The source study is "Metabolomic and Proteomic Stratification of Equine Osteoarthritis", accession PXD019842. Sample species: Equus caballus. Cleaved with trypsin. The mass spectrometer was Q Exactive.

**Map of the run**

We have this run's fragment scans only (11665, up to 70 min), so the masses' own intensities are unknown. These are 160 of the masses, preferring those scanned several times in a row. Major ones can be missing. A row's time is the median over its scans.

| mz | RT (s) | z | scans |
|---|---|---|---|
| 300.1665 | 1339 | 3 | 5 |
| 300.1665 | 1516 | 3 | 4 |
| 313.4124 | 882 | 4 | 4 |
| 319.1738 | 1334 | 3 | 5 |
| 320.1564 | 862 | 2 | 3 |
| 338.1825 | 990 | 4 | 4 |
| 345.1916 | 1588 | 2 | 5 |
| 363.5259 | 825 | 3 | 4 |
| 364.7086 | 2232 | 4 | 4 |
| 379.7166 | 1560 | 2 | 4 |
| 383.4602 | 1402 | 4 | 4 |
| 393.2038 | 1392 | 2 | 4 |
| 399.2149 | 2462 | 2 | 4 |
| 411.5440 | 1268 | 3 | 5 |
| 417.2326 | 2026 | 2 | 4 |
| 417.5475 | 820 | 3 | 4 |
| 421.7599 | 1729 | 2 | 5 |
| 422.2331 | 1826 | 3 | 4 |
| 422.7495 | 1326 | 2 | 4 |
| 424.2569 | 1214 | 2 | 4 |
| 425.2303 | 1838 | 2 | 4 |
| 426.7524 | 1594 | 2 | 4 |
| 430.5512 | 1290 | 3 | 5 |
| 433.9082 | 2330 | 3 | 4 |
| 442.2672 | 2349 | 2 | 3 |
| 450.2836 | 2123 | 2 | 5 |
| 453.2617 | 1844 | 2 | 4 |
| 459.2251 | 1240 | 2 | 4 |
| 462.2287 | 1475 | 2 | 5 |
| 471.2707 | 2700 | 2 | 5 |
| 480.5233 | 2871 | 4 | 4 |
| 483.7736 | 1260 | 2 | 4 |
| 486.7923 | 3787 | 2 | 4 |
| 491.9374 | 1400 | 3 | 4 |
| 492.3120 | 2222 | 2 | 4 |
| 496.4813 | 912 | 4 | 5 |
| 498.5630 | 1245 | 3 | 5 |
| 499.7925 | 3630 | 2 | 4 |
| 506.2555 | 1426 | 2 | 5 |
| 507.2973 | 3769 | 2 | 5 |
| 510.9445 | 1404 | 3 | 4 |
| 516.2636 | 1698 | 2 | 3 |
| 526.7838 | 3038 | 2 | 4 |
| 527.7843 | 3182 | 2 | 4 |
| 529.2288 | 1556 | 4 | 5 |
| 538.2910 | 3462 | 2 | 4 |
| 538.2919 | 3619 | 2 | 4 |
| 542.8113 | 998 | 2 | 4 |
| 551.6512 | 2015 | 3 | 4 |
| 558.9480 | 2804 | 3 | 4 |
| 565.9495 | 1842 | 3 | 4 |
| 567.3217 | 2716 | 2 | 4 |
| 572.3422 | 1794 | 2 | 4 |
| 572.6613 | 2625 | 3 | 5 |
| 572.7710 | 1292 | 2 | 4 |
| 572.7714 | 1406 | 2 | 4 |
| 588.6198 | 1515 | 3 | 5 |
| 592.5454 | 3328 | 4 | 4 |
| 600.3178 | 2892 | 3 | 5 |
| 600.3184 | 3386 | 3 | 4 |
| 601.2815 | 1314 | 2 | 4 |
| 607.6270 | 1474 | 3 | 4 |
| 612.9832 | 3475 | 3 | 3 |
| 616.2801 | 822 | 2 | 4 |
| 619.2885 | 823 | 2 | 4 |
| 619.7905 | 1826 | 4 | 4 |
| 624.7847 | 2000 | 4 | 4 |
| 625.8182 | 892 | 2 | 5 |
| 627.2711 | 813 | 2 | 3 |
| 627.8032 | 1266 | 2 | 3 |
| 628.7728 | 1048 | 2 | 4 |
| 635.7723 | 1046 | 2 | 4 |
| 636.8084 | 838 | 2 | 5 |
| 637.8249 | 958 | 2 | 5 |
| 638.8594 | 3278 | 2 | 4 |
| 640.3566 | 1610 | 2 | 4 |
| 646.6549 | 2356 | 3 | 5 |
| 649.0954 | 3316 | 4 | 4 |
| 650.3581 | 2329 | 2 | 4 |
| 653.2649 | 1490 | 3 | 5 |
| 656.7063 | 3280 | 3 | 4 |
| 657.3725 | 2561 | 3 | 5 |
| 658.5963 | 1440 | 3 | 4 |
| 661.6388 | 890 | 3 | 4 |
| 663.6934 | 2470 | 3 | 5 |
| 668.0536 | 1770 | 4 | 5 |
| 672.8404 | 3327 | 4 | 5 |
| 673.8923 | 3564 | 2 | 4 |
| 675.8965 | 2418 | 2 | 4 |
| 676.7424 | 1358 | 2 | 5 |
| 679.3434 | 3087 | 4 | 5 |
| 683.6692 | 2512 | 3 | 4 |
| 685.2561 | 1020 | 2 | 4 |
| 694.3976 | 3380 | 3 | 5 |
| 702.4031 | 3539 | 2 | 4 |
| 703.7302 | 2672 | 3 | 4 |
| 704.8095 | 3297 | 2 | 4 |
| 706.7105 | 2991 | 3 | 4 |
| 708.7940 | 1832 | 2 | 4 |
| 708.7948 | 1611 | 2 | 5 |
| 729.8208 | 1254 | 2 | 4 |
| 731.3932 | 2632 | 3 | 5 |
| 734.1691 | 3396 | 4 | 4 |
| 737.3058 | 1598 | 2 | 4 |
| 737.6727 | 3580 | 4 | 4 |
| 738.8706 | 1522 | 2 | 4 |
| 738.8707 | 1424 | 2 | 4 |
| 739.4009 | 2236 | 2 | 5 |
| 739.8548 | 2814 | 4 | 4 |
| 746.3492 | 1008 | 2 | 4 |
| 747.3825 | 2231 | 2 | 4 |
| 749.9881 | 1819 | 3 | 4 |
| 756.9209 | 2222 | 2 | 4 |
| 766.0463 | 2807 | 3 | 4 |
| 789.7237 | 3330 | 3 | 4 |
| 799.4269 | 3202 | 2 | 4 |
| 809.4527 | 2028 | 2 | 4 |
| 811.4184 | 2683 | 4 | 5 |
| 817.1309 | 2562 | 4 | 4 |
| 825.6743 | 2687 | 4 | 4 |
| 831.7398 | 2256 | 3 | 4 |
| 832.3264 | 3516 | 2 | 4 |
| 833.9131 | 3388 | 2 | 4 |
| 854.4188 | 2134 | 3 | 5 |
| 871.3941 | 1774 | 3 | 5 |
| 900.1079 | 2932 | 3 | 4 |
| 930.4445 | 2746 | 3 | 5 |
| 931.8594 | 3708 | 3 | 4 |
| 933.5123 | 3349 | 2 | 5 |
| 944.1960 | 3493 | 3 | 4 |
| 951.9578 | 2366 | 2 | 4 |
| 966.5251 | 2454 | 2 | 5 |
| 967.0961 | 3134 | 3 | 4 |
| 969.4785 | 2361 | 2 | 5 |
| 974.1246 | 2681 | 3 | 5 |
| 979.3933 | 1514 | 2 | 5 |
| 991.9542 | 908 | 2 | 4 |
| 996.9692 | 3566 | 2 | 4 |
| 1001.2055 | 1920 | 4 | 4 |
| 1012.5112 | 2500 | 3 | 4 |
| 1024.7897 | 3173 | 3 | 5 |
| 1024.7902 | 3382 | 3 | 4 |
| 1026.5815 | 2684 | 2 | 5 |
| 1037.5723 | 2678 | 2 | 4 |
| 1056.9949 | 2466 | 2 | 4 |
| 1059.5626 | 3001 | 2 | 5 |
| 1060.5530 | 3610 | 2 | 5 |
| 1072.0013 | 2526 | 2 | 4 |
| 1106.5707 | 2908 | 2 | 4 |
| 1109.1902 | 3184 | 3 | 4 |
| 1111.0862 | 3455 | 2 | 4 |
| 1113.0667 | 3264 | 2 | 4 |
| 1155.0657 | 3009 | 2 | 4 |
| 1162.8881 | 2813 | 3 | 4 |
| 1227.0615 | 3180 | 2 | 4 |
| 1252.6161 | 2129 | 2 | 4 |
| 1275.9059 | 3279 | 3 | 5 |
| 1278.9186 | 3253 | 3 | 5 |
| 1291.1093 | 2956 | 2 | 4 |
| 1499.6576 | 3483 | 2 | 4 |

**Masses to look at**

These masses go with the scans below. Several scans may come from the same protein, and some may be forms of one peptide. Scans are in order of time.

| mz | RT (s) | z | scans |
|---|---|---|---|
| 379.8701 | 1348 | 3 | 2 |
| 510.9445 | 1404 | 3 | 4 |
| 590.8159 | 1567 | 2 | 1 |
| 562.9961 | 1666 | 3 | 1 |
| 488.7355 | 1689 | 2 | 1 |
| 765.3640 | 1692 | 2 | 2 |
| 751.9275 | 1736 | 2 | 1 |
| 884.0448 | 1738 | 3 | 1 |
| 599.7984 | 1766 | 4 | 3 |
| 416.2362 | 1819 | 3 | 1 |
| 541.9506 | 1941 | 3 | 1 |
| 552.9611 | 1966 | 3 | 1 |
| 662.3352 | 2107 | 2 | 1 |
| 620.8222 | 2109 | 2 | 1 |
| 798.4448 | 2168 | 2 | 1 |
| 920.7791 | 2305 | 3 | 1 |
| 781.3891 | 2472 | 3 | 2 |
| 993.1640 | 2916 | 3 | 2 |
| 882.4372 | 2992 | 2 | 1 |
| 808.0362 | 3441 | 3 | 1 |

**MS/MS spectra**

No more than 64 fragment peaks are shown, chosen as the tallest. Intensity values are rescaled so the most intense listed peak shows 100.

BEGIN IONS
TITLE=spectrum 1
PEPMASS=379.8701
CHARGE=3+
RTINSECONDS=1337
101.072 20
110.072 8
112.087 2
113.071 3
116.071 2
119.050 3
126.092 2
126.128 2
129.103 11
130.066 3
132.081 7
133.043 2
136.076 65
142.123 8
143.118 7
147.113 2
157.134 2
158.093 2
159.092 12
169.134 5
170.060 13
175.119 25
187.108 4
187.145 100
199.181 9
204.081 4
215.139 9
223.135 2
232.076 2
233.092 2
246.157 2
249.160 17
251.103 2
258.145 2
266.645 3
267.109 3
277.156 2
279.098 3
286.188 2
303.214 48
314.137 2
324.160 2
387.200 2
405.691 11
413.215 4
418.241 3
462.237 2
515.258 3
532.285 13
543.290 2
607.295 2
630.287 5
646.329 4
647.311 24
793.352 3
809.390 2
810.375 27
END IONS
Proposed sequence: TLIYGD[Carbamidomethyl]DKR
Reliability: moderate
Source protein: Immmunoglobulin lambda light chain variable region (IGL, A0A0A1E6L5), if the peptide is right
Ions assigned:
m/z 112.087: immonium R-NH3
m/z 136.076: immonium Y
m/z 158.093: y1-NH3
m/z 175.119: y1
m/z 187.145: a2
m/z 215.139: b2
m/z 249.160: internal-IY-CO
m/z 277.156: internal-IY
m/z 286.188: y2-NH3
m/z 303.214: y2
m/z 324.160: y5++
m/z 405.691: y6++
m/z 418.241: y3
m/z 462.237: y7++
m/z 630.287: y5-NH3
m/z 647.311: y5
m/z 793.352: y6-NH3
m/z 810.375: y6

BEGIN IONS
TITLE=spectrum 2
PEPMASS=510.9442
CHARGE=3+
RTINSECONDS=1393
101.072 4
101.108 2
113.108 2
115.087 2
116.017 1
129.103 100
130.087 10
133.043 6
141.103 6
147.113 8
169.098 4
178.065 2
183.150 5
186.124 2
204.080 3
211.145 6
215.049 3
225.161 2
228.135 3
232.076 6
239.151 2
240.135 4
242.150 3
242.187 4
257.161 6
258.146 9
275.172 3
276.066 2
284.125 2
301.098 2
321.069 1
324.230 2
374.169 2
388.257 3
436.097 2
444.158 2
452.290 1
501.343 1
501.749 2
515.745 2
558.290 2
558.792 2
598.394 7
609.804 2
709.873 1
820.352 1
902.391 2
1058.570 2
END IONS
Proposed sequence: LKAC[Carbamidomethyl]C[Carbamidomethyl]DK[Carbamidomethyl]PLLQK
Reliability: weak
Runners-up: LKAC[Carbamidomethyl]C[Carbamidomethyl]D[Carbamidomethyl]KPLLQK (very weak)
Source protein: Albumin (ALB, P35747), if the peptide is right
Ions assigned (best match):
m/z 101.072: immonium Q
m/z 101.108: immonium K
m/z 129.103: y1-H2O
m/z 130.087: y1-NH3
m/z 133.043: immonium C(cam)
m/z 147.113: y1
m/z 225.161: b2-NH3
m/z 242.187: b2
m/z 257.161: y2-H2O
m/z 258.146: y2-NH3
m/z 275.172: y2
m/z 324.230: internal-PLL
m/z 388.257: y3
m/z 436.097: internal-C[Carbamidomethyl]C[Carbamidomethyl]D
m/z 452.290: internal-PLLQ
m/z 501.343: y4
m/z 515.745: b8++
m/z 598.394: y5
m/z 609.804: y9++
m/z 1058.570: y8

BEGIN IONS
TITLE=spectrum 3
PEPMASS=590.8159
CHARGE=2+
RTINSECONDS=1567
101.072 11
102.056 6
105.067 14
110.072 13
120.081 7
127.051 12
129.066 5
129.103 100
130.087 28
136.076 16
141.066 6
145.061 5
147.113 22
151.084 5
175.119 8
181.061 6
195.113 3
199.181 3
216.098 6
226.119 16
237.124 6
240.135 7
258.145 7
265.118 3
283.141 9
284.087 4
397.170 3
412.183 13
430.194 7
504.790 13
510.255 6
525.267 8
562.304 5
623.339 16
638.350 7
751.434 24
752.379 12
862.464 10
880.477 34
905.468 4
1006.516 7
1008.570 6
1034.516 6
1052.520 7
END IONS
Proposed sequence: GDKELLIGGEK, carrying a sodium ion in place of a proton (+21.982 Da) at an undetermined site
Reliability: strong
Source protein: Fibrinogen alpha chain (FGA, A0A3Q2HTG2)
Ions assigned:
m/z 102.056: immonium E
m/z 129.103: y1-H2O
m/z 130.087: y1-NH3
m/z 145.061: a2
m/z 147.113: y1
m/z 283.141: b3-H2O
m/z 412.183: y4
m/z 430.194: b4
m/z 504.790: y9++
m/z 525.267: y5
m/z 562.304: y10++
m/z 638.350: y6
m/z 751.434: y7
m/z 862.464: y8-H2O
m/z 880.477: y8
m/z 1006.516: a10
m/z 1008.570: y9
m/z 1034.516: b10

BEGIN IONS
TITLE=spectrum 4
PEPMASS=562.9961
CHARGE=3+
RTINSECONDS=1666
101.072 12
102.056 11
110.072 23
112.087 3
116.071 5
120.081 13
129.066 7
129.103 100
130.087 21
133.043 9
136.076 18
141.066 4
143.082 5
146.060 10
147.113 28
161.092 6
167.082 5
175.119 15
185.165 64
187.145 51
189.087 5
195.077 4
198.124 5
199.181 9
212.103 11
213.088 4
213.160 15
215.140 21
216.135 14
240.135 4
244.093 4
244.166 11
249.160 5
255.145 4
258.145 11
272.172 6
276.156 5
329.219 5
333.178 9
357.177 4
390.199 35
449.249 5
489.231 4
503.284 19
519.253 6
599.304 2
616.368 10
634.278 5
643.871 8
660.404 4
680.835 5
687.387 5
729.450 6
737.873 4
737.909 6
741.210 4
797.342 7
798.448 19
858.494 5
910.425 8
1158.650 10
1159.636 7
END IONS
Proposed sequence: LVTSKGDKELLIGGEK
Reliability: very strong
Source protein: Fibrinogen alpha chain (FGA, A0A3Q2HTG2)
Ions assigned:
m/z 102.056: immonium E
m/z 129.103: y1-H2O
m/z 130.087: y1-NH3
m/z 147.113: y1
m/z 185.165: a2
m/z 213.160: b2
m/z 244.093: internal-GGE
m/z 258.145: y2-H2O
m/z 276.156: y2
m/z 333.178: y3
m/z 357.177: internal-IGGE
m/z 390.199: y4
m/z 503.284: y5
m/z 616.368: y6
m/z 643.871: y12++
m/z 687.387: y13++
m/z 729.450: y7
m/z 737.909: y14++
m/z 858.494: y8
m/z 1158.650: y11

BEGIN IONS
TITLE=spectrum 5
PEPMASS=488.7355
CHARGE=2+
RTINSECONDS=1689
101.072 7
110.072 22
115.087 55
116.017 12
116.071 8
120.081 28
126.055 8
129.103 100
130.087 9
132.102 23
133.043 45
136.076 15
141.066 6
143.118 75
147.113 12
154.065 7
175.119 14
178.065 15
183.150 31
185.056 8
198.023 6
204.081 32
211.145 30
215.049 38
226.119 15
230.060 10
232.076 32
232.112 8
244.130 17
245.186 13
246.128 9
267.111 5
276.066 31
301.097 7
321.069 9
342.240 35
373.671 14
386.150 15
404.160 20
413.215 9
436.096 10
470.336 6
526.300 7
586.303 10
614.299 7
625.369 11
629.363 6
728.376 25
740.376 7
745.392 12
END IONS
Proposed sequence: AC[Carbamidomethyl]C[Carbamidomethyl]DKPLL
Reliability: very strong
Source protein: Albumin (ALB, P35747)
Ions assigned:
m/z 132.102: y1
m/z 133.043: immonium C(cam)
m/z 204.081: a2
m/z 232.076: b2
m/z 245.186: y2
m/z 342.240: y3
m/z 470.336: y4
m/z 745.392: y6

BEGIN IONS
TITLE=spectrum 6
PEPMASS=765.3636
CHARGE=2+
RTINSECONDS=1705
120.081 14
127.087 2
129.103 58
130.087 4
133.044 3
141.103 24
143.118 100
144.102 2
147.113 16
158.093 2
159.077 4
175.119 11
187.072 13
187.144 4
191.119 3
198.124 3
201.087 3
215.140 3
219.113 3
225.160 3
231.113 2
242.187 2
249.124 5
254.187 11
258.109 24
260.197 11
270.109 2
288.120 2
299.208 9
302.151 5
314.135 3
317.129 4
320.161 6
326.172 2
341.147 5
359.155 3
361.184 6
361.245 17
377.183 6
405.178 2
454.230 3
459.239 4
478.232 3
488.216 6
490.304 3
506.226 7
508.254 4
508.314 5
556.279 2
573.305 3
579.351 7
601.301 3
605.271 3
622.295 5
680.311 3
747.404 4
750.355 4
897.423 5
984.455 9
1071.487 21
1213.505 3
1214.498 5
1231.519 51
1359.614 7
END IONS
Proposed sequence: [Carbamidomethyl]-LKC[Carbamidomethyl]SSFQNFGER
Reliability: strong
Source protein: Albumin (ALB, P35747)
Ions assigned:
m/z 120.081: immonium F
m/z 133.044: immonium C(cam)
m/z 143.118: a1
m/z 158.093: y1-NH3
m/z 159.077: internal-GE-CO
m/z 175.119: y1
m/z 187.072: internal-GE
m/z 299.208: b2
m/z 361.184: y3
m/z 459.239: b3
m/z 508.254: y4
m/z 605.271: y5-NH3
m/z 622.295: y5
m/z 680.311: y11++
m/z 750.355: y6
m/z 897.423: y7
m/z 984.455: y8
m/z 1071.487: y9
m/z 1213.505: y10-H2O
m/z 1214.498: y10-NH3
m/z 1231.519: y10
m/z 1359.614: y11

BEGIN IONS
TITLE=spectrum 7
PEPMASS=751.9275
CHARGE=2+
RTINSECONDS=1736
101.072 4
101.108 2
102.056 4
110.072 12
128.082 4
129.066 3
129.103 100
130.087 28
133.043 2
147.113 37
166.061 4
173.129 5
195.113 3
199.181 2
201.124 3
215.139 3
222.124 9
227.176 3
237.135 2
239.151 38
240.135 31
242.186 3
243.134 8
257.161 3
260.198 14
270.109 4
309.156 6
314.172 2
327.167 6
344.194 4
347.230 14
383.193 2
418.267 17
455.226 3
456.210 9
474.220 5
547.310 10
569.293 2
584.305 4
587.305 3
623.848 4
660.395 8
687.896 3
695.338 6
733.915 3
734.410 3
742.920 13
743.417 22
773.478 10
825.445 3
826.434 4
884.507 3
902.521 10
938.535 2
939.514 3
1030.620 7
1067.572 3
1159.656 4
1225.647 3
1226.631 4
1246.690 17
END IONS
Proposed sequence: QKSEKELLEASLK
Reliability: very strong
Source protein: Carboxylic ester hydrolase (LOC100050685, A0A9L0SFT5)
Ions assigned:
m/z 101.072: a1
m/z 101.108: immonium K
m/z 102.056: immonium E
m/z 129.103: y1-H2O
m/z 130.087: y1-NH3
m/z 147.113: y1
m/z 173.129: internal-SL-CO
m/z 199.181: internal-LL-CO
m/z 201.124: internal-SL
m/z 215.139: internal-EL-CO
m/z 227.176: internal-LL
m/z 239.151: b2-H2O
m/z 240.135: b2-NH3
m/z 242.186: y2-H2O
m/z 243.134: internal-EL
m/z 257.161: b2
m/z 260.198: y2
m/z 314.172: internal-LEA
m/z 327.167: b3-NH3
m/z 344.194: b3
m/z 347.230: y3
m/z 418.267: y4
m/z 455.226: b4-H2O
m/z 456.210: b4-NH3
m/z 474.220: internal-SEKE
m/z 547.310: y5
m/z 584.305: b5-NH3
m/z 623.848: y11++
m/z 660.395: y6
m/z 687.896: y12++
m/z 742.920: prec-H2O++
m/z 743.417: prec-NH3++
m/z 773.478: y7
m/z 825.445: b7-H2O
m/z 826.434: b7-NH3
m/z 884.507: y8-H2O
m/z 902.521: y8
m/z 938.535: b8-H2O
m/z 939.514: b8-NH3
m/z 1030.620: y9
m/z 1067.572: b9-H2O
m/z 1159.656: y10
m/z 1225.647: b11-H2O
m/z 1226.631: b11-NH3
m/z 1246.690: y11

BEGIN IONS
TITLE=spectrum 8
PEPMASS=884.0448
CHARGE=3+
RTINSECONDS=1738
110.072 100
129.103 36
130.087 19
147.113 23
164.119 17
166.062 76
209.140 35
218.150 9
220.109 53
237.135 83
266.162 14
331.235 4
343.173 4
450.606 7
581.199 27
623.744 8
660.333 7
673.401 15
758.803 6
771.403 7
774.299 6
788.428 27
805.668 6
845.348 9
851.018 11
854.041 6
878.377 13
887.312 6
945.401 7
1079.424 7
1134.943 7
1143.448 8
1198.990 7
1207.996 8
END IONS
Proposed sequence: VHKEC[Carbamidomethyl]C[Carbamidomethyl]HGDLLEC[Carbamidomethyl]ADDRADLAK with a calcium ion in place of two protons (+37.947 Da); the site is not settled
Reliability: weak
Source protein: Albumin (ALB, P35747), if the peptide is right
Ions assigned:
m/z 110.072: immonium H
m/z 129.103: y1-H2O
m/z 130.087: y1-NH3
m/z 147.113: y1
m/z 209.140: a2
m/z 218.150: y2
m/z 237.135: b2
m/z 266.162: internal-HK
m/z 331.235: y3
m/z 343.173: internal-DRA
m/z 581.199: b9++
m/z 673.401: y6
m/z 758.803: b12++
m/z 771.403: y7-NH3
m/z 788.428: y7
m/z 851.018: y21+++
m/z 1134.943: y19-NH3++
m/z 1143.448: y19++
m/z 1198.990: y20-NH3++
m/z 1207.996: b20-H2O++

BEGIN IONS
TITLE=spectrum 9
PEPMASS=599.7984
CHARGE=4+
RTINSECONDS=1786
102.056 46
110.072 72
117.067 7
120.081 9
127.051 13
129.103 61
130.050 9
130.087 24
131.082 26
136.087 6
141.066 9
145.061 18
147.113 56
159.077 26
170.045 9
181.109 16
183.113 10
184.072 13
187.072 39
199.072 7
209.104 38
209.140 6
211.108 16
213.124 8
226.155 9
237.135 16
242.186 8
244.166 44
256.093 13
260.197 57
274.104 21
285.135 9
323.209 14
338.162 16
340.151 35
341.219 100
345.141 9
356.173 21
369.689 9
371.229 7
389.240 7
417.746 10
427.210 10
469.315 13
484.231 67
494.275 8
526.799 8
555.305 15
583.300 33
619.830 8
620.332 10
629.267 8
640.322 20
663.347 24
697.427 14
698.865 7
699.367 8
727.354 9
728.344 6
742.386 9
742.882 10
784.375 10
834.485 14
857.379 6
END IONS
Proposed sequence: HAFAGVGSGESASGEAFHVEKPPK
Reliability: very strong
Source protein: Alpha-2-HS-glycoprotein (AHSG, A0A5F5Q0V8)
Ions assigned:
m/z 102.056: immonium E
m/z 110.072: immonium H
m/z 117.067: internal-GS-CO
m/z 120.081: immonium F
m/z 127.051: internal-GS-H2O
m/z 129.103: y1-H2O
m/z 130.087: y1-NH3
m/z 131.082: internal-SA-CO
m/z 141.066: internal-SA-H2O
m/z 145.061: internal-GS
m/z 147.113: y1
m/z 159.077: internal-SA
m/z 181.109: a2
m/z 187.072: internal-GE
m/z 209.104: b2
m/z 209.140: internal-HV-CO
m/z 226.155: y2-H2O
m/z 237.135: internal-HV
m/z 244.166: y2
m/z 256.093: internal-SGE-H2O
m/z 274.104: internal-SGE
m/z 285.135: internal-FH
m/z 323.209: y3-H2O
m/z 338.162: b3-H2O
m/z 341.219: y3
m/z 345.141: internal-GESA
m/z 356.173: b3
m/z 417.746: y7++
m/z 427.210: b4
m/z 469.315: y4
m/z 484.231: b5
m/z 494.275: internal-HVEK
m/z 526.799: y9++
m/z 555.305: a6
m/z 583.300: b6
m/z 619.830: y11++
m/z 620.332: y11++ 13C
m/z 640.322: b7
m/z 663.347: y12++
m/z 697.427: y6
m/z 698.865: y13++
m/z 699.367: y13++ 13C
m/z 727.354: b8
m/z 742.386: y14++
m/z 742.882: y14++ 13C
m/z 784.375: b9
m/z 834.485: y7

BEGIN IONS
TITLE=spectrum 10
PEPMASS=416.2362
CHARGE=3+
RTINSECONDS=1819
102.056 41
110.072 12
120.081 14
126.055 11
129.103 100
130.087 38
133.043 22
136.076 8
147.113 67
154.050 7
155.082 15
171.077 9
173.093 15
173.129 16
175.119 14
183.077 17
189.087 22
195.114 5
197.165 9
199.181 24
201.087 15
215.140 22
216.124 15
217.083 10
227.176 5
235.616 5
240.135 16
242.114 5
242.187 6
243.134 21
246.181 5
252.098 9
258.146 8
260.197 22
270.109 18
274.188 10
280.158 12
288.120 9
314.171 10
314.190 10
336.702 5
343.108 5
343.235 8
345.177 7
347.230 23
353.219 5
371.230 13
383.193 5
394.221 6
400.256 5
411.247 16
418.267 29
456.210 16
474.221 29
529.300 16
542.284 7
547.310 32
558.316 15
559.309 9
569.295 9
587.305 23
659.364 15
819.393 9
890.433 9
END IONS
Compared with scan 7, this peptide measures about 256.15 Da lighter. Recurring here: scan 7's y1, y2, y3, y4 and y5.
Proposed sequence: SEKELLEASLK
Reliability: very strong
Source protein: Carboxylic ester hydrolase (LOC100050685, A0A9L0SFT5)
Ions assigned:
m/z 102.056: immonium E
m/z 129.103: y1-H2O
m/z 130.087: y1-NH3
m/z 147.113: y1
m/z 173.093: b3++
m/z 189.087: a2
m/z 217.083: b2
m/z 242.187: y2-H2O
m/z 260.197: y2
m/z 270.109: internal-EAS-H2O
m/z 288.120: internal-EAS
m/z 314.171: internal-LEA
m/z 345.177: b3
m/z 347.230: y3
m/z 353.219: internal-KEL-H2O
m/z 371.230: internal-KEL
m/z 400.256: y4-H2O
m/z 418.267: y4
m/z 456.210: b4-H2O
m/z 474.221: b4
m/z 529.300: y5-H2O
m/z 542.284: b10-NH3++
m/z 547.310: y5
m/z 559.309: a5
m/z 569.295: b5-H2O
m/z 587.305: b5

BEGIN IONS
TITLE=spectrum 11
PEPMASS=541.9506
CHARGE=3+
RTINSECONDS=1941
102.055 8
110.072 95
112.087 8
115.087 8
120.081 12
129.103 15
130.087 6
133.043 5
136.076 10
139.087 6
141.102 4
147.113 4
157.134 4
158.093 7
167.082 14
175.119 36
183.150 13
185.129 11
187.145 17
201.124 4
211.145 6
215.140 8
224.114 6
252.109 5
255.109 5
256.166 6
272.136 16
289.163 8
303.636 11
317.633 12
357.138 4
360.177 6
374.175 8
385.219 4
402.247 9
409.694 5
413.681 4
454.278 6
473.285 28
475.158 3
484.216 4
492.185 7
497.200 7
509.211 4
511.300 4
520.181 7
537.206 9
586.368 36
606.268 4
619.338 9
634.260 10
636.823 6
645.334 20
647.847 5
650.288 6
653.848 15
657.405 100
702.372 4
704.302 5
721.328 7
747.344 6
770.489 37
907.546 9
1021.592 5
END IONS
Proposed sequence: LP[Oxidation]C[Carbamidomethyl]SENHLALALNR
Reliability: moderate
Source protein: Albumin (ALB, P35747), if the peptide is right
Ions assigned:
m/z 102.055: immonium E
m/z 110.072: immonium H
m/z 112.087: immonium R-NH3
m/z 133.043: immonium C(cam)
m/z 157.134: internal-LA-CO
m/z 158.093: y1-NH3
m/z 175.119: y1
m/z 185.129: internal-LA
m/z 224.114: internal-NH-CO
m/z 252.109: internal-NH
m/z 256.166: internal-ALA
m/z 272.136: y2-NH3
m/z 289.163: y2
m/z 385.219: y3-NH3
m/z 402.247: y3
m/z 454.278: y8++
m/z 473.285: y4
m/z 484.216: b8++
m/z 511.300: y9++
m/z 586.368: y5
m/z 619.338: y11++
m/z 657.405: y6
m/z 770.489: y7
m/z 907.546: y8
m/z 1021.592: y9

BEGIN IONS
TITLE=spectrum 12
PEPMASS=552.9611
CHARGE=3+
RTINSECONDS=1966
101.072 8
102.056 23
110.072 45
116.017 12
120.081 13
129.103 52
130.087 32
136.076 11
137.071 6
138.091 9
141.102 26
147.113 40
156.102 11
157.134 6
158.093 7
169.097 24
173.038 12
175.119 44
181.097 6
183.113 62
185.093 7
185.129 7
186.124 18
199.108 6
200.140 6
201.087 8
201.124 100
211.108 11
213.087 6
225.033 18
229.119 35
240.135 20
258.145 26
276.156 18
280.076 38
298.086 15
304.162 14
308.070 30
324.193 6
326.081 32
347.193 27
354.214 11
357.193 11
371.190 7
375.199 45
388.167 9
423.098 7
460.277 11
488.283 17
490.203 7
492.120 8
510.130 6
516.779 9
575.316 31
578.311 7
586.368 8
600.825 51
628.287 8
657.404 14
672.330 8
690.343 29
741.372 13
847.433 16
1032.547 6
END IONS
Proposed sequence: EVIDPAK[Carbamidomethyl]C[Carbamidomethyl]NLLAEK
Reliability: strong
Source protein: Alpha-2-HS-glycoprotein (AHSG, A0A5F5Q0V8)
Ions assigned:
m/z 102.056: a1
m/z 129.103: y1-H2O
m/z 130.087: y1-NH3
m/z 147.113: y1
m/z 201.124: a2
m/z 211.108: b2-H2O
m/z 229.119: b2
m/z 258.145: y2-H2O
m/z 276.156: y2
m/z 324.193: b3-H2O
m/z 347.193: y3
m/z 354.214: internal-PAK[Carbamidomethyl]
m/z 388.167: internal-C[Carbamidomethyl]NL
m/z 460.277: y4
m/z 516.779: y8++
m/z 600.825: y10++
m/z 628.287: internal-PAK[Carbamidomethyl]C[Carbamidomethyl]N
m/z 741.372: internal-PAK[Carbamidomethyl]C[Carbamidomethyl]NL
m/z 847.433: y7
m/z 1032.547: y8

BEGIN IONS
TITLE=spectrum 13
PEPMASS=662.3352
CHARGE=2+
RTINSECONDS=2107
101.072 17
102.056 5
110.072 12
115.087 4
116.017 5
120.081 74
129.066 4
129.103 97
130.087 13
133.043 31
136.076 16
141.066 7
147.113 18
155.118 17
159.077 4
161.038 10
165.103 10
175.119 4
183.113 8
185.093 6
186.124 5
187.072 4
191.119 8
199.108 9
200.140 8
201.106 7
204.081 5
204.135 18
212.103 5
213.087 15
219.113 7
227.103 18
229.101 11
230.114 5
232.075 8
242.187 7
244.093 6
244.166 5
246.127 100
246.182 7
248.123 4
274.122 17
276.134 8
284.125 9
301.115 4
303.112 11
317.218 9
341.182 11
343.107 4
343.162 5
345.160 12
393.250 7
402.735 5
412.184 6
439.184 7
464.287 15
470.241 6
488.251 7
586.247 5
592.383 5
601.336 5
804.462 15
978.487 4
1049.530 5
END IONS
Proposed sequence: FQEDPDKFLGK
Reliability: very strong
Source protein: Albumin (ALB, P35747)
Ions assigned:
m/z 101.072: immonium Q
m/z 102.056: immonium E
m/z 120.081: immonium F
m/z 129.103: y1-H2O
m/z 130.087: y1-NH3
m/z 147.113: y1
m/z 186.124: y2-H2O
m/z 204.135: y2
m/z 276.134: b2
m/z 317.218: y3
m/z 341.182: internal-PDK
m/z 402.735: y7++
m/z 464.287: y4
m/z 488.251: internal-PDKF
m/z 592.383: y5
m/z 601.336: internal-PDKFL
m/z 804.462: y7

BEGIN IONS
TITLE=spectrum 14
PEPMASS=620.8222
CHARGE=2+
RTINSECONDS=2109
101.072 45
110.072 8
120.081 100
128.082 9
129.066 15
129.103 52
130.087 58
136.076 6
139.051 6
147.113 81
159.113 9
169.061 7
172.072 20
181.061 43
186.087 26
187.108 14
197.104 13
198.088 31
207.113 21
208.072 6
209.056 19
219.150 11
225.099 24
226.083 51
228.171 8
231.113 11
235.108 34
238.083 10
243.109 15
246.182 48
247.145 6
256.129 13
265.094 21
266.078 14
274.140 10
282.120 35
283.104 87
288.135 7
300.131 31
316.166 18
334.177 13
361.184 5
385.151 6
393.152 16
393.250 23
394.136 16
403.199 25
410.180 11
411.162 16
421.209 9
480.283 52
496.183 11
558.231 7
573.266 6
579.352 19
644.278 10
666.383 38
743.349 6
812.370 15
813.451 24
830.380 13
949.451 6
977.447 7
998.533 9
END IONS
Proposed sequence: QNGQFSVSFVK
Reliability: very strong
Source protein: Alpha-2-HS-glycoprotein (AHSG, A0A5F5Q0V8)
Ions assigned:
m/z 101.072: a1
m/z 120.081: immonium F
m/z 129.103: y1-H2O
m/z 130.087: y1-NH3
m/z 147.113: y1
m/z 159.113: internal-SV-CO
m/z 172.072: internal-NG
m/z 186.087: internal-GQ
m/z 187.108: internal-SV
m/z 207.113: internal-FS-CO
m/z 219.150: internal-FV-CO
m/z 225.099: b2-H2O
m/z 226.083: b2-NH3
m/z 228.171: y2-H2O
m/z 235.108: internal-FS
m/z 243.109: b2
m/z 246.182: y2
m/z 247.145: internal-FV
m/z 256.129: internal-SVS-H2O
m/z 274.140: internal-SVS
m/z 282.120: b3-H2O
m/z 283.104: b3-NH3
m/z 300.131: b3
m/z 316.166: internal-FSV-H2O
m/z 334.177: internal-FSV
m/z 393.250: y3
m/z 410.180: b4-H2O
m/z 411.162: b4-NH3
m/z 421.209: internal-FSVS
m/z 480.283: y4
m/z 558.231: b5-NH3
m/z 579.352: y5
m/z 644.278: b6-H2O
m/z 666.383: y6
m/z 743.349: b7-H2O
m/z 813.451: y7
m/z 830.380: b8-H2O
m/z 977.447: b9-H2O
m/z 998.533: y9

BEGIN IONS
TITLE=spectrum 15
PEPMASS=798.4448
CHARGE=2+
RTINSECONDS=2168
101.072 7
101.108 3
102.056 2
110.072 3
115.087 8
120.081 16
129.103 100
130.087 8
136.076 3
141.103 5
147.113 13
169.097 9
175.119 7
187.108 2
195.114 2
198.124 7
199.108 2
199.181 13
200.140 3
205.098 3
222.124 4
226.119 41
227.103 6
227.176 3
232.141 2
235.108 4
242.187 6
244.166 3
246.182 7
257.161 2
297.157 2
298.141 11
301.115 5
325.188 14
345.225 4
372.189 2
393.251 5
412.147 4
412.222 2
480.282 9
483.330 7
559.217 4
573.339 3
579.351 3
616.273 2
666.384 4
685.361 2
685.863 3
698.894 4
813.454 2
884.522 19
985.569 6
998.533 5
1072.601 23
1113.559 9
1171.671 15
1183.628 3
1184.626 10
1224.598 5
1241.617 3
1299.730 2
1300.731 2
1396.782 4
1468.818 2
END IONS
Relative to scan 14, this peptide measures about 355.25 Da heavier. Recurring here: that scan's y1, y2, y3, y4, y5, y6, y7 and y9.
Proposed sequence: LLKQN[Deamidated]GQFSVSFVK
Reliability: very strong
Source protein: Alpha-2-HS-glycoprotein (AHSG, A0A5F5Q0V8)
Ions assigned:
m/z 101.072: immonium Q
m/z 101.108: immonium K
m/z 120.081: immonium F
m/z 129.103: y1-H2O
m/z 130.087: y1-NH3
m/z 147.113: y1
m/z 199.181: a2
m/z 227.176: b2
m/z 246.182: y2
m/z 301.115: internal-QN[Deamidated]G
m/z 372.189: internal-KQN[Deamidated]
m/z 393.251: y3
m/z 480.282: y4
m/z 483.330: b4
m/z 579.351: y5
m/z 666.384: y6
m/z 685.361: y12++
m/z 685.863: y12++ 13C
m/z 813.454: y7
m/z 998.533: y9
m/z 1113.559: y10
m/z 1224.598: y11-NH3
m/z 1241.617: y11

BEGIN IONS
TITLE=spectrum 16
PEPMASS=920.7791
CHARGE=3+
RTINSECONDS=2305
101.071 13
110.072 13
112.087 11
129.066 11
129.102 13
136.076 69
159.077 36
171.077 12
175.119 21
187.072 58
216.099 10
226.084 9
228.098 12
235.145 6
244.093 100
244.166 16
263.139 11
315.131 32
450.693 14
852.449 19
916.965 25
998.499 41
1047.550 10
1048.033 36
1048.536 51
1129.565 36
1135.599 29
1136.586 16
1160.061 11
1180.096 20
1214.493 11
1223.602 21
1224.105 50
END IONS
Proposed sequence: DAGASTYVYEFQHRPSFSSVMRPK
Reliability: strong
Source protein: Carboxylic ester hydrolase (LOC100050685, A0A9L0SFT5)
Ions assigned:
m/z 101.071: immonium Q
m/z 110.072: immonium H
m/z 112.087: immonium R-NH3
m/z 129.066: internal-AG
m/z 129.102: y1-H2O
m/z 136.076: immonium Y
m/z 159.077: a2
m/z 187.072: b2
m/z 216.099: a3
m/z 226.084: b3-H2O
m/z 235.145: internal-YV-CO
m/z 244.093: b3
m/z 244.166: y2
m/z 263.139: internal-YV
m/z 315.131: b4
m/z 852.449: y14++
m/z 916.965: y15++
m/z 998.499: y16++
m/z 1048.033: y17++
m/z 1048.536: y17++ 13C
m/z 1129.565: y18++
m/z 1135.599: y10
m/z 1180.096: y19++
m/z 1223.602: y20++
m/z 1224.105: y20++ 13C

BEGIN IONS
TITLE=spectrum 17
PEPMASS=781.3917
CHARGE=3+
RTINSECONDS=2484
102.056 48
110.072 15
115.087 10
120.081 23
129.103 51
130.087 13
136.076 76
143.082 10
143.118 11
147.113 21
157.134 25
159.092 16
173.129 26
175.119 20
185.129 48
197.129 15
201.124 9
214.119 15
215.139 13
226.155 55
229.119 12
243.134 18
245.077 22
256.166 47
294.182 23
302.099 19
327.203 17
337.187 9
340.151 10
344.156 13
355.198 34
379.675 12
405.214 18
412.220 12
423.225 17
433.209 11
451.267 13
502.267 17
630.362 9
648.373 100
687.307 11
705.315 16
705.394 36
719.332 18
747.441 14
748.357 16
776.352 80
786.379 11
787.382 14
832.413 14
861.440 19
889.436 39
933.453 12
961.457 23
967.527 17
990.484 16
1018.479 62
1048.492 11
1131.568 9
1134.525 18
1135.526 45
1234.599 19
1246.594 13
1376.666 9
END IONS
Proposed sequence: [Carbamidomethyl]-RPC[Carbamidomethyl]FSALELDEGYVPKEFK
Reliability: very weak
Source protein: Albumin (ALB, P35747), if the peptide is right
Ions assigned:
m/z 102.056: immonium E
m/z 120.081: immonium F
m/z 129.103: y1-H2O
m/z 130.087: y1-NH3
m/z 136.076: immonium Y
m/z 147.113: y1
m/z 294.182: y2
m/z 302.099: internal-DEG
m/z 337.187: internal-PKE-H2O
m/z 344.156: b5-H2O++
m/z 355.198: internal-PKE
m/z 379.675: b6-H2O++
m/z 405.214: y3-H2O
m/z 423.225: y3
m/z 502.267: internal-PKEF
m/z 630.362: y5-H2O
m/z 648.373: y5
m/z 687.307: b5-H2O
m/z 705.315: b5
m/z 747.441: y6
m/z 748.357: a6
m/z 776.352: b6
m/z 861.440: a7
m/z 889.436: b7
m/z 967.527: y8
m/z 990.484: a8
m/z 1018.479: b8
m/z 1131.568: b9
m/z 1246.594: b10

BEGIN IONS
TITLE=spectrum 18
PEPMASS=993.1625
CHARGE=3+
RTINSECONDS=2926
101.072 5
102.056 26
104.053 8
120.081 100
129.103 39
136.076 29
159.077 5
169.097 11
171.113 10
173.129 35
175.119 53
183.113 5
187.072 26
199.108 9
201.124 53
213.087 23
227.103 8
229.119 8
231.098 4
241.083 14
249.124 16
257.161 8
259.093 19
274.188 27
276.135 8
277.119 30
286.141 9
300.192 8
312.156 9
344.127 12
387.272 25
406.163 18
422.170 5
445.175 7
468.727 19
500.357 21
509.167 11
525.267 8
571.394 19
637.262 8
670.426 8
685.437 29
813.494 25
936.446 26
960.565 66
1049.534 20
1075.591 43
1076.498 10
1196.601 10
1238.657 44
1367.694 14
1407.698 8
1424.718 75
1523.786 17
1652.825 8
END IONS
Proposed sequence: SLVKKNC[Trioxidation]DLFEEVGEYDFQNALIVR
Reliability: moderate
Source protein: Albumin (ALB, P35747), if the peptide is right
Ions assigned:
m/z 101.072: immonium Q
m/z 102.056: immonium E
m/z 120.081: immonium F
m/z 136.076: immonium Y
m/z 159.077: internal-GE-CO
m/z 173.129: a2
m/z 175.119: y1
m/z 183.113: b2-H2O
m/z 187.072: internal-GE
m/z 201.124: b2
m/z 229.119: internal-DL
m/z 231.098: internal-EE-CO
m/z 241.083: internal-EE-H2O
m/z 249.124: internal-FE-CO
m/z 257.161: y2-NH3
m/z 259.093: internal-EE
m/z 274.188: y2
m/z 276.135: internal-FQ
m/z 277.119: internal-FE
m/z 286.141: internal-EVG
m/z 300.192: b3
m/z 387.272: y3
m/z 406.163: internal-FEE
m/z 468.727: b8++
m/z 500.357: y4
m/z 509.167: internal-KNC[Trioxidation]D
m/z 525.267: b9++
m/z 571.394: y5
m/z 670.426: b6
m/z 685.437: y6
m/z 813.494: y7
m/z 936.446: b8
m/z 960.565: y8
m/z 1049.534: b9
m/z 1075.591: y9
m/z 1196.601: b10
m/z 1238.657: y10
m/z 1367.694: y11
m/z 1407.698: y12-NH3
m/z 1424.718: y12
m/z 1523.786: y13
m/z 1652.825: y14

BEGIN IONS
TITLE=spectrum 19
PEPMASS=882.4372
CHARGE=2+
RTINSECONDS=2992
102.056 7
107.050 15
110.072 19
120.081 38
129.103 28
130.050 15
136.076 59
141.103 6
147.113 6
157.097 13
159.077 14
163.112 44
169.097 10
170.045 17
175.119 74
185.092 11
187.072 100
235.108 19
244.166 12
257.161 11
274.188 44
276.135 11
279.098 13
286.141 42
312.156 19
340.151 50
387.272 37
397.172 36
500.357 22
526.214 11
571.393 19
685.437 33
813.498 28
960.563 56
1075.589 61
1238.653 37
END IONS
Proposed sequence: unknown

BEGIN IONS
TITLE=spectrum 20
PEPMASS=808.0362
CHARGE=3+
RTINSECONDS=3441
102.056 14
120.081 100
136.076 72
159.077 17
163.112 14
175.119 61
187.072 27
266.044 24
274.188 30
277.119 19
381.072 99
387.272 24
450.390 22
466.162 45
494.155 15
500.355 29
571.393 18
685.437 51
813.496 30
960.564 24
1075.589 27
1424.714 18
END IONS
Proposed sequence: NC[Trioxidation]DLFEEVGEYDFQNALIVR
Reliability: strong
Source protein: Albumin (ALB, P35747)
Ions assigned:
m/z 102.056: immonium E
m/z 120.081: immonium F
m/z 136.076: immonium Y
m/z 159.077: internal-GE-CO
m/z 175.119: y1
m/z 187.072: internal-GE
m/z 266.044: b2
m/z 274.188: y2
m/z 277.119: internal-FE
m/z 381.072: b3
m/z 387.272: y3
m/z 466.162: a4
m/z 494.155: b4
m/z 500.355: y4
m/z 571.393: y5
m/z 685.437: y6
m/z 813.496: y7
m/z 960.564: y8
m/z 1075.589: y9
m/z 1424.714: y12

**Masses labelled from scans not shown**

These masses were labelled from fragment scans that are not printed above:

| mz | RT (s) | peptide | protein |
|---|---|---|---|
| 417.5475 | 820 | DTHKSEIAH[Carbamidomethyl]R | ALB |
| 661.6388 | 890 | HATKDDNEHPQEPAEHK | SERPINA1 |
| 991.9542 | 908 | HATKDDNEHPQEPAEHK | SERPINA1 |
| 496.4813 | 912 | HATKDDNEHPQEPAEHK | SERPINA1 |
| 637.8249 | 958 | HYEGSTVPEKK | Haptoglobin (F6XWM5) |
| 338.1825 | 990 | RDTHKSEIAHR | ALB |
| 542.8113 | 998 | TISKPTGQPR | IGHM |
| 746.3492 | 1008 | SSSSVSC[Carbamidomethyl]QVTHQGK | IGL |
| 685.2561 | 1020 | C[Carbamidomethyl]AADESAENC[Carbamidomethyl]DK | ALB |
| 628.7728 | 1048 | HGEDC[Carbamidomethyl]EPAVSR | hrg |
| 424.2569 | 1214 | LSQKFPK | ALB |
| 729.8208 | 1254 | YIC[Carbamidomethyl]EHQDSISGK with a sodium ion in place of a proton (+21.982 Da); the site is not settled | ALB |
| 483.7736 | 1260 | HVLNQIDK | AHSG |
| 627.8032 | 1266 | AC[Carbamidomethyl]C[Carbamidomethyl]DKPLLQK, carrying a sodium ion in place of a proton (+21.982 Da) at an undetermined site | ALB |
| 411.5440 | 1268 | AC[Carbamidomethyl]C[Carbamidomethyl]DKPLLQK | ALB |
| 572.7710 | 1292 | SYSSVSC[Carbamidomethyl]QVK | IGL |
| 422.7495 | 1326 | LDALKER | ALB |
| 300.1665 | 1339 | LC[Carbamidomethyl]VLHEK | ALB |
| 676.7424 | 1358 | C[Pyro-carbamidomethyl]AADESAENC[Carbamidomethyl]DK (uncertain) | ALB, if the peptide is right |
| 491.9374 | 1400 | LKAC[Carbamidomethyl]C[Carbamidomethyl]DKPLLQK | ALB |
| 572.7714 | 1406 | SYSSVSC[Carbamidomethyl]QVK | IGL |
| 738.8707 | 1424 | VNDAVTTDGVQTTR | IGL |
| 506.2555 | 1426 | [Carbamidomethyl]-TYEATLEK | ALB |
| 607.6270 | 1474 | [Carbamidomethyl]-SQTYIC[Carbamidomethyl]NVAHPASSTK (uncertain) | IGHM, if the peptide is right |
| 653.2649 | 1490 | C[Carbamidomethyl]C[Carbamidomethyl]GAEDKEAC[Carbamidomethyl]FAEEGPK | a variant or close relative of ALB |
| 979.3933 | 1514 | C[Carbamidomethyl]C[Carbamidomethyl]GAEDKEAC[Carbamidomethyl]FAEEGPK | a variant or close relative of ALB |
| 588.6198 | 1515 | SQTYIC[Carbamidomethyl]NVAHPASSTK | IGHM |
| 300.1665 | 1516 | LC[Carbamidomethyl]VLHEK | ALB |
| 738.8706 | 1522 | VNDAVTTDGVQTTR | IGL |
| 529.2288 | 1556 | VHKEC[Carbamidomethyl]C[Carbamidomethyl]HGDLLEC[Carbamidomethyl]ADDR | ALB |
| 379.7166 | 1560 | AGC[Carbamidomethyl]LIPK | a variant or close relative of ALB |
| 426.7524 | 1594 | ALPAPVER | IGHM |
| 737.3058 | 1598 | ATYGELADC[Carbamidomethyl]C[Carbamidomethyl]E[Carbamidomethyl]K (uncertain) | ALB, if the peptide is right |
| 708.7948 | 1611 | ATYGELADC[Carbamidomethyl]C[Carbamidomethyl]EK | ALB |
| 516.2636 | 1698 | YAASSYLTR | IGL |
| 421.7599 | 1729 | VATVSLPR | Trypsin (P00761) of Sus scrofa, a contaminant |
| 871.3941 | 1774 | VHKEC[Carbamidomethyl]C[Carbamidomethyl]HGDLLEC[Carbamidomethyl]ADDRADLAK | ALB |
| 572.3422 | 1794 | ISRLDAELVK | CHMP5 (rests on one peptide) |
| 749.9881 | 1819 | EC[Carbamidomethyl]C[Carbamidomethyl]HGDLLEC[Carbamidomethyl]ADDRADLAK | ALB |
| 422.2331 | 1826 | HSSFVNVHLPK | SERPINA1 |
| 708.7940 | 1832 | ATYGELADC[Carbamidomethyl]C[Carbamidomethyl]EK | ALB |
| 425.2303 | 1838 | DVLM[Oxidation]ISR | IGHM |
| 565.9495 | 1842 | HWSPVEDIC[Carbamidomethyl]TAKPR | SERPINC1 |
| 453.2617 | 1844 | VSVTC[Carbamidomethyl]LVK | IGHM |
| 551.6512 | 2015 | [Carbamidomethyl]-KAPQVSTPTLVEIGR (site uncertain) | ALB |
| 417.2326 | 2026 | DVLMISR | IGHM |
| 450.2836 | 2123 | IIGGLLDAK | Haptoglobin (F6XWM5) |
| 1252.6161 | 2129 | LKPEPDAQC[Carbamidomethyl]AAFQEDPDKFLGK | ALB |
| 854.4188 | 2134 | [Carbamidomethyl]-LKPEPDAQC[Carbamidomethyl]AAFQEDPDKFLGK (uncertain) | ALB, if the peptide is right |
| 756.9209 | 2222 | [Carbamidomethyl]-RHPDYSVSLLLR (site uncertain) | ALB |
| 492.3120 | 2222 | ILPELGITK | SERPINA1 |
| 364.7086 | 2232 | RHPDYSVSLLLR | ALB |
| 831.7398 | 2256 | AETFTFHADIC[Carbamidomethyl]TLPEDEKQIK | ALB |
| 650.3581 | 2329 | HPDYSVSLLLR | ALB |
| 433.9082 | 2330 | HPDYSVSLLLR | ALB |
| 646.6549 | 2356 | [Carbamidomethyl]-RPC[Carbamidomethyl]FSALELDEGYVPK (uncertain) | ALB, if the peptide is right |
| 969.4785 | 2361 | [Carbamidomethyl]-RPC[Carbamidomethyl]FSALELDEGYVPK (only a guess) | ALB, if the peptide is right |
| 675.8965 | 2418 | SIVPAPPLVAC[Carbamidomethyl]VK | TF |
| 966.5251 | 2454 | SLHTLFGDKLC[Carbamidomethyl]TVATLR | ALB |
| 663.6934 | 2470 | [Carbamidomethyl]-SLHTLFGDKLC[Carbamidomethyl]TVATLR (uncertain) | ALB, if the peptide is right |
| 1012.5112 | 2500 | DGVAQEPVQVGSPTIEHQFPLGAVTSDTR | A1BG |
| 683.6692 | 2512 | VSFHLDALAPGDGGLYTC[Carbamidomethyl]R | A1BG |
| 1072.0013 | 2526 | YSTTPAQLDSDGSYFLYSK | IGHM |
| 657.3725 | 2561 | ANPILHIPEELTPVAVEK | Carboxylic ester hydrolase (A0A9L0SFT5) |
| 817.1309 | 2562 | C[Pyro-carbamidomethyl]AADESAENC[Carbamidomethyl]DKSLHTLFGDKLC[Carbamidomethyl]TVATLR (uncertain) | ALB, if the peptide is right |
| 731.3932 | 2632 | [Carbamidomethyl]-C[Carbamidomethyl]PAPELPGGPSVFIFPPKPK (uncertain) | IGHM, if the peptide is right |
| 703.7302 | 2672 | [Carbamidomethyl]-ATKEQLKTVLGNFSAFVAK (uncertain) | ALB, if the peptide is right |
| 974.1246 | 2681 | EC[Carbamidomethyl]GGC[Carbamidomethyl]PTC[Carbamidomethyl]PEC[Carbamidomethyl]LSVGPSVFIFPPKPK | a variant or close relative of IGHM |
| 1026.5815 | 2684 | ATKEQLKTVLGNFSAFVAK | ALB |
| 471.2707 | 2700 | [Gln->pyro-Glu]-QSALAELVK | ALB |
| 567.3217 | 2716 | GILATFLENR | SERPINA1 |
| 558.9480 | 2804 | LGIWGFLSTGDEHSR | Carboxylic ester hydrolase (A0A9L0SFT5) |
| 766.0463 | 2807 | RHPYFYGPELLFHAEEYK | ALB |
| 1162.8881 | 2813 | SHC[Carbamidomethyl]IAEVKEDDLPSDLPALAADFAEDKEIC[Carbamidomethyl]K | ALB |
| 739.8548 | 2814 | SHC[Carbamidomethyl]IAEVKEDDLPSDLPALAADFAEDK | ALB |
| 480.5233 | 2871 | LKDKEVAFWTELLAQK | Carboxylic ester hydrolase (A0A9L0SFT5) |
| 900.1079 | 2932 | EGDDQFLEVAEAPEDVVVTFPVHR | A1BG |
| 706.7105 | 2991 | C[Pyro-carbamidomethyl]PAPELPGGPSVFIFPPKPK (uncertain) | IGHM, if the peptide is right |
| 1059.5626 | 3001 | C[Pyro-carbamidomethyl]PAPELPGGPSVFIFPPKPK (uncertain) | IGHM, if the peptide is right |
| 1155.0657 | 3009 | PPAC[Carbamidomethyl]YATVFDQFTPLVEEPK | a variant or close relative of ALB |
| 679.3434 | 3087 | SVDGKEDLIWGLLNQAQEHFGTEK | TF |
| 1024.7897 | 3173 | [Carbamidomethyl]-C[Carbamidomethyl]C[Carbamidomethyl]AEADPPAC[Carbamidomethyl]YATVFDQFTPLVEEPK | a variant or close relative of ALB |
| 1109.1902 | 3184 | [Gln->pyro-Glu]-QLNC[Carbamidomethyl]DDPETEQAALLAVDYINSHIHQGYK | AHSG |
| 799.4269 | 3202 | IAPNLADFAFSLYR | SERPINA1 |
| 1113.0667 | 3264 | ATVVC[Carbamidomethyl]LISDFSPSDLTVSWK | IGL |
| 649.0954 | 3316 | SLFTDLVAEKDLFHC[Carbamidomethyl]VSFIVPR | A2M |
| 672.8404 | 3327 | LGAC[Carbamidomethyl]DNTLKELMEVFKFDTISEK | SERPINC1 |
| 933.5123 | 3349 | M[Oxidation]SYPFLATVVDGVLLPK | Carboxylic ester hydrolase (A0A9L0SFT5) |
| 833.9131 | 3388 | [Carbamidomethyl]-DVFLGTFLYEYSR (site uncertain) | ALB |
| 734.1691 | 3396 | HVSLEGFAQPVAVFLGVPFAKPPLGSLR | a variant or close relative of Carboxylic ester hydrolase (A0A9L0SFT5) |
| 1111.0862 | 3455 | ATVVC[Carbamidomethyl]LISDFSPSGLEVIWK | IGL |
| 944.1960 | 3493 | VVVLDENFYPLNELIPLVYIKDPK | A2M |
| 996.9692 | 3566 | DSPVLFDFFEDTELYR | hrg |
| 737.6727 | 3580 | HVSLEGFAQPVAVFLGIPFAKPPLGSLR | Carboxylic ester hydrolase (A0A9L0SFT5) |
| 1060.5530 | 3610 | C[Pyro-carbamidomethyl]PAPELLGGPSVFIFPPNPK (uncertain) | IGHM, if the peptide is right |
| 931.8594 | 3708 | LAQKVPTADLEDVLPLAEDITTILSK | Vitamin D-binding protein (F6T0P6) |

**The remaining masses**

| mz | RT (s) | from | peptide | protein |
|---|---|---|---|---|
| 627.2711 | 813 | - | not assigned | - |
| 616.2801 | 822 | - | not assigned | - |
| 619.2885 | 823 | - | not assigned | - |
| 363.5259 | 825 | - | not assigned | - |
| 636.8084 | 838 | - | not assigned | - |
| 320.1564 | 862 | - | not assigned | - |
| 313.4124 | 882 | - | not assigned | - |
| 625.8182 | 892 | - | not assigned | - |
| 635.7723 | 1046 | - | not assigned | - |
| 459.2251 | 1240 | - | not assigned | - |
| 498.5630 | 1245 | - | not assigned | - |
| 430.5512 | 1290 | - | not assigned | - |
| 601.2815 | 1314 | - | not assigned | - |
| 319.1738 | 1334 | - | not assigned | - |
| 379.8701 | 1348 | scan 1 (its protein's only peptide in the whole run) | TLIYGD[Carbamidomethyl]DKR (uncertain) | IGL, if the peptide is right (rests on one peptide) |
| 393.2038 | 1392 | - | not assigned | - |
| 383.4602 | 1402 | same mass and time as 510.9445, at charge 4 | LKAC[Carbamidomethyl]C[Carbamidomethyl]DK[Carbamidomethyl]PLLQK (uncertain) | ALB, if the peptide is right |
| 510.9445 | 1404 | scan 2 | LKAC[Carbamidomethyl]C[Carbamidomethyl]DK[Carbamidomethyl]PLLQK (uncertain) | ALB, if the peptide is right |
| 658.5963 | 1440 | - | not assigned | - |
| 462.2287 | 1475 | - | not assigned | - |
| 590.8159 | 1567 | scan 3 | GDKELLIGGEK with a sodium ion in place of a proton (+21.982 Da); the site is not settled | FGA |
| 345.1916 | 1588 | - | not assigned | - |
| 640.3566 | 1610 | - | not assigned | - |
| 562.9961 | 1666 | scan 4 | LVTSKGDKELLIGGEK | FGA |
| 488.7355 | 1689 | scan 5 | AC[Carbamidomethyl]C[Carbamidomethyl]DKPLL | ALB |
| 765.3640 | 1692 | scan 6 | [Carbamidomethyl]-LKC[Carbamidomethyl]SSFQNFGER | ALB |
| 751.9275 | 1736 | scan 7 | QKSEKELLEASLK | Carboxylic ester hydrolase (A0A9L0SFT5) |
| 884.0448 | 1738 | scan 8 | VHKEC[Carbamidomethyl]C[Carbamidomethyl]HGDLLEC[Carbamidomethyl]ADDRADLAK with a calcium ion in place of two protons (+37.947 Da) (unlocalised) (only a guess) | ALB, if the peptide is right |
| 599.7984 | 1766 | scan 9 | HAFAGVGSGESASGEAFHVEKPPK | AHSG |
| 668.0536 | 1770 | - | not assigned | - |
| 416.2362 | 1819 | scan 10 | SEKELLEASLK | Carboxylic ester hydrolase (A0A9L0SFT5) |
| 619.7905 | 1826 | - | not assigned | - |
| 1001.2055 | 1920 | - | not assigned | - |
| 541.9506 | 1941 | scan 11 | LP[Oxidation]C[Carbamidomethyl]SENHLALALNR (uncertain) | ALB, if the peptide is right |
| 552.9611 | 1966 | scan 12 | EVIDPAK[Carbamidomethyl]C[Carbamidomethyl]NLLAEK | AHSG |
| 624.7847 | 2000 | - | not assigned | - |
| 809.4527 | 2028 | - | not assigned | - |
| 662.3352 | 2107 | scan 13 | FQEDPDKFLGK | ALB |
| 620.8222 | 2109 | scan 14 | QNGQFSVSFVK | AHSG |
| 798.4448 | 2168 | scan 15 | LLKQN[Deamidated]GQFSVSFVK | AHSG |
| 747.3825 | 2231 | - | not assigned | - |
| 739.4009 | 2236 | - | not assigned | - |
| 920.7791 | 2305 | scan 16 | DAGASTYVYEFQHRPSFSSVMRPK | Carboxylic ester hydrolase (A0A9L0SFT5) |
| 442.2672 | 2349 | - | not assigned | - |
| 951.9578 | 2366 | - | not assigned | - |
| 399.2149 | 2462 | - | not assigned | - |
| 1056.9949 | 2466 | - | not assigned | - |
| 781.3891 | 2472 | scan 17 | [Carbamidomethyl]-RPC[Carbamidomethyl]FSALELDEGYVPKEFK (only a guess) | ALB, if the peptide is right |
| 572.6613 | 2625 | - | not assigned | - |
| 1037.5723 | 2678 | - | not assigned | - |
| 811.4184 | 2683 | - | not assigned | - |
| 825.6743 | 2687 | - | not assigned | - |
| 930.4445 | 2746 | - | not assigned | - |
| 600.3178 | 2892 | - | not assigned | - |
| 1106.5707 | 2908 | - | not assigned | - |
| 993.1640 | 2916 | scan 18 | SLVKKNC[Trioxidation]DLFEEVGEYDFQNALIVR (uncertain) | ALB, if the peptide is right |
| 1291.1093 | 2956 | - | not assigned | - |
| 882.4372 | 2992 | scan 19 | not assigned | - |
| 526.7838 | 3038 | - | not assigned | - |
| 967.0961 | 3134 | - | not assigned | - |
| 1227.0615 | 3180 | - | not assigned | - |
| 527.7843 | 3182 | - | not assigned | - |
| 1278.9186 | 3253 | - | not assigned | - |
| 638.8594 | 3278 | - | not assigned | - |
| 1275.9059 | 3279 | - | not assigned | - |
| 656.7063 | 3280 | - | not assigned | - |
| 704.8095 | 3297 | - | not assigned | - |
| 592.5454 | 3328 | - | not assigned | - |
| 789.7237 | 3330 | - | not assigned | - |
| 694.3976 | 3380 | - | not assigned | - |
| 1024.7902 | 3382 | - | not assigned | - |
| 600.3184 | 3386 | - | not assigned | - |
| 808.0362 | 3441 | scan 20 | NC[Trioxidation]DLFEEVGEYDFQNALIVR | ALB |
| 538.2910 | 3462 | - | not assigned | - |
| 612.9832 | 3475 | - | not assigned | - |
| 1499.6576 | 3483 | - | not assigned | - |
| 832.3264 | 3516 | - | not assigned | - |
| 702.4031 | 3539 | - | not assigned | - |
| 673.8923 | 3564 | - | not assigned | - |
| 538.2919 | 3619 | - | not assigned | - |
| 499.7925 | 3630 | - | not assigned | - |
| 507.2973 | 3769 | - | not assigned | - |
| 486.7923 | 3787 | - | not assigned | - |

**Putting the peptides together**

- Scans 3 and 4: 2 peptides of Fibrinogen alpha chain (FGA, A0A3Q2HTG2). These scans cover residues 539-554 of its 733 residues.
- Scans 5, 6, 13 and 20: 4 peptides of Albumin (ALB, P35747). These scans cover residues 150-160, 221-232, 300-307 and 414-433 of its 607 residues. Scans 2, 8, 11, 17 and 18 may belong here too.
- Scans 7, 10 and 16: 3 peptides of Carboxylic ester hydrolase (LOC100050685, A0A9L0SFT5). These scans cover residues 288-300 and 425-448 of its 550 residues.
- Scans 9, 12, 14 and 15: 4 peptides of Alpha-2-HS-glycoprotein (AHSG, A0A5F5Q0V8). These scans cover residues 117-130, 211-224 and 314-337 of its 363 residues.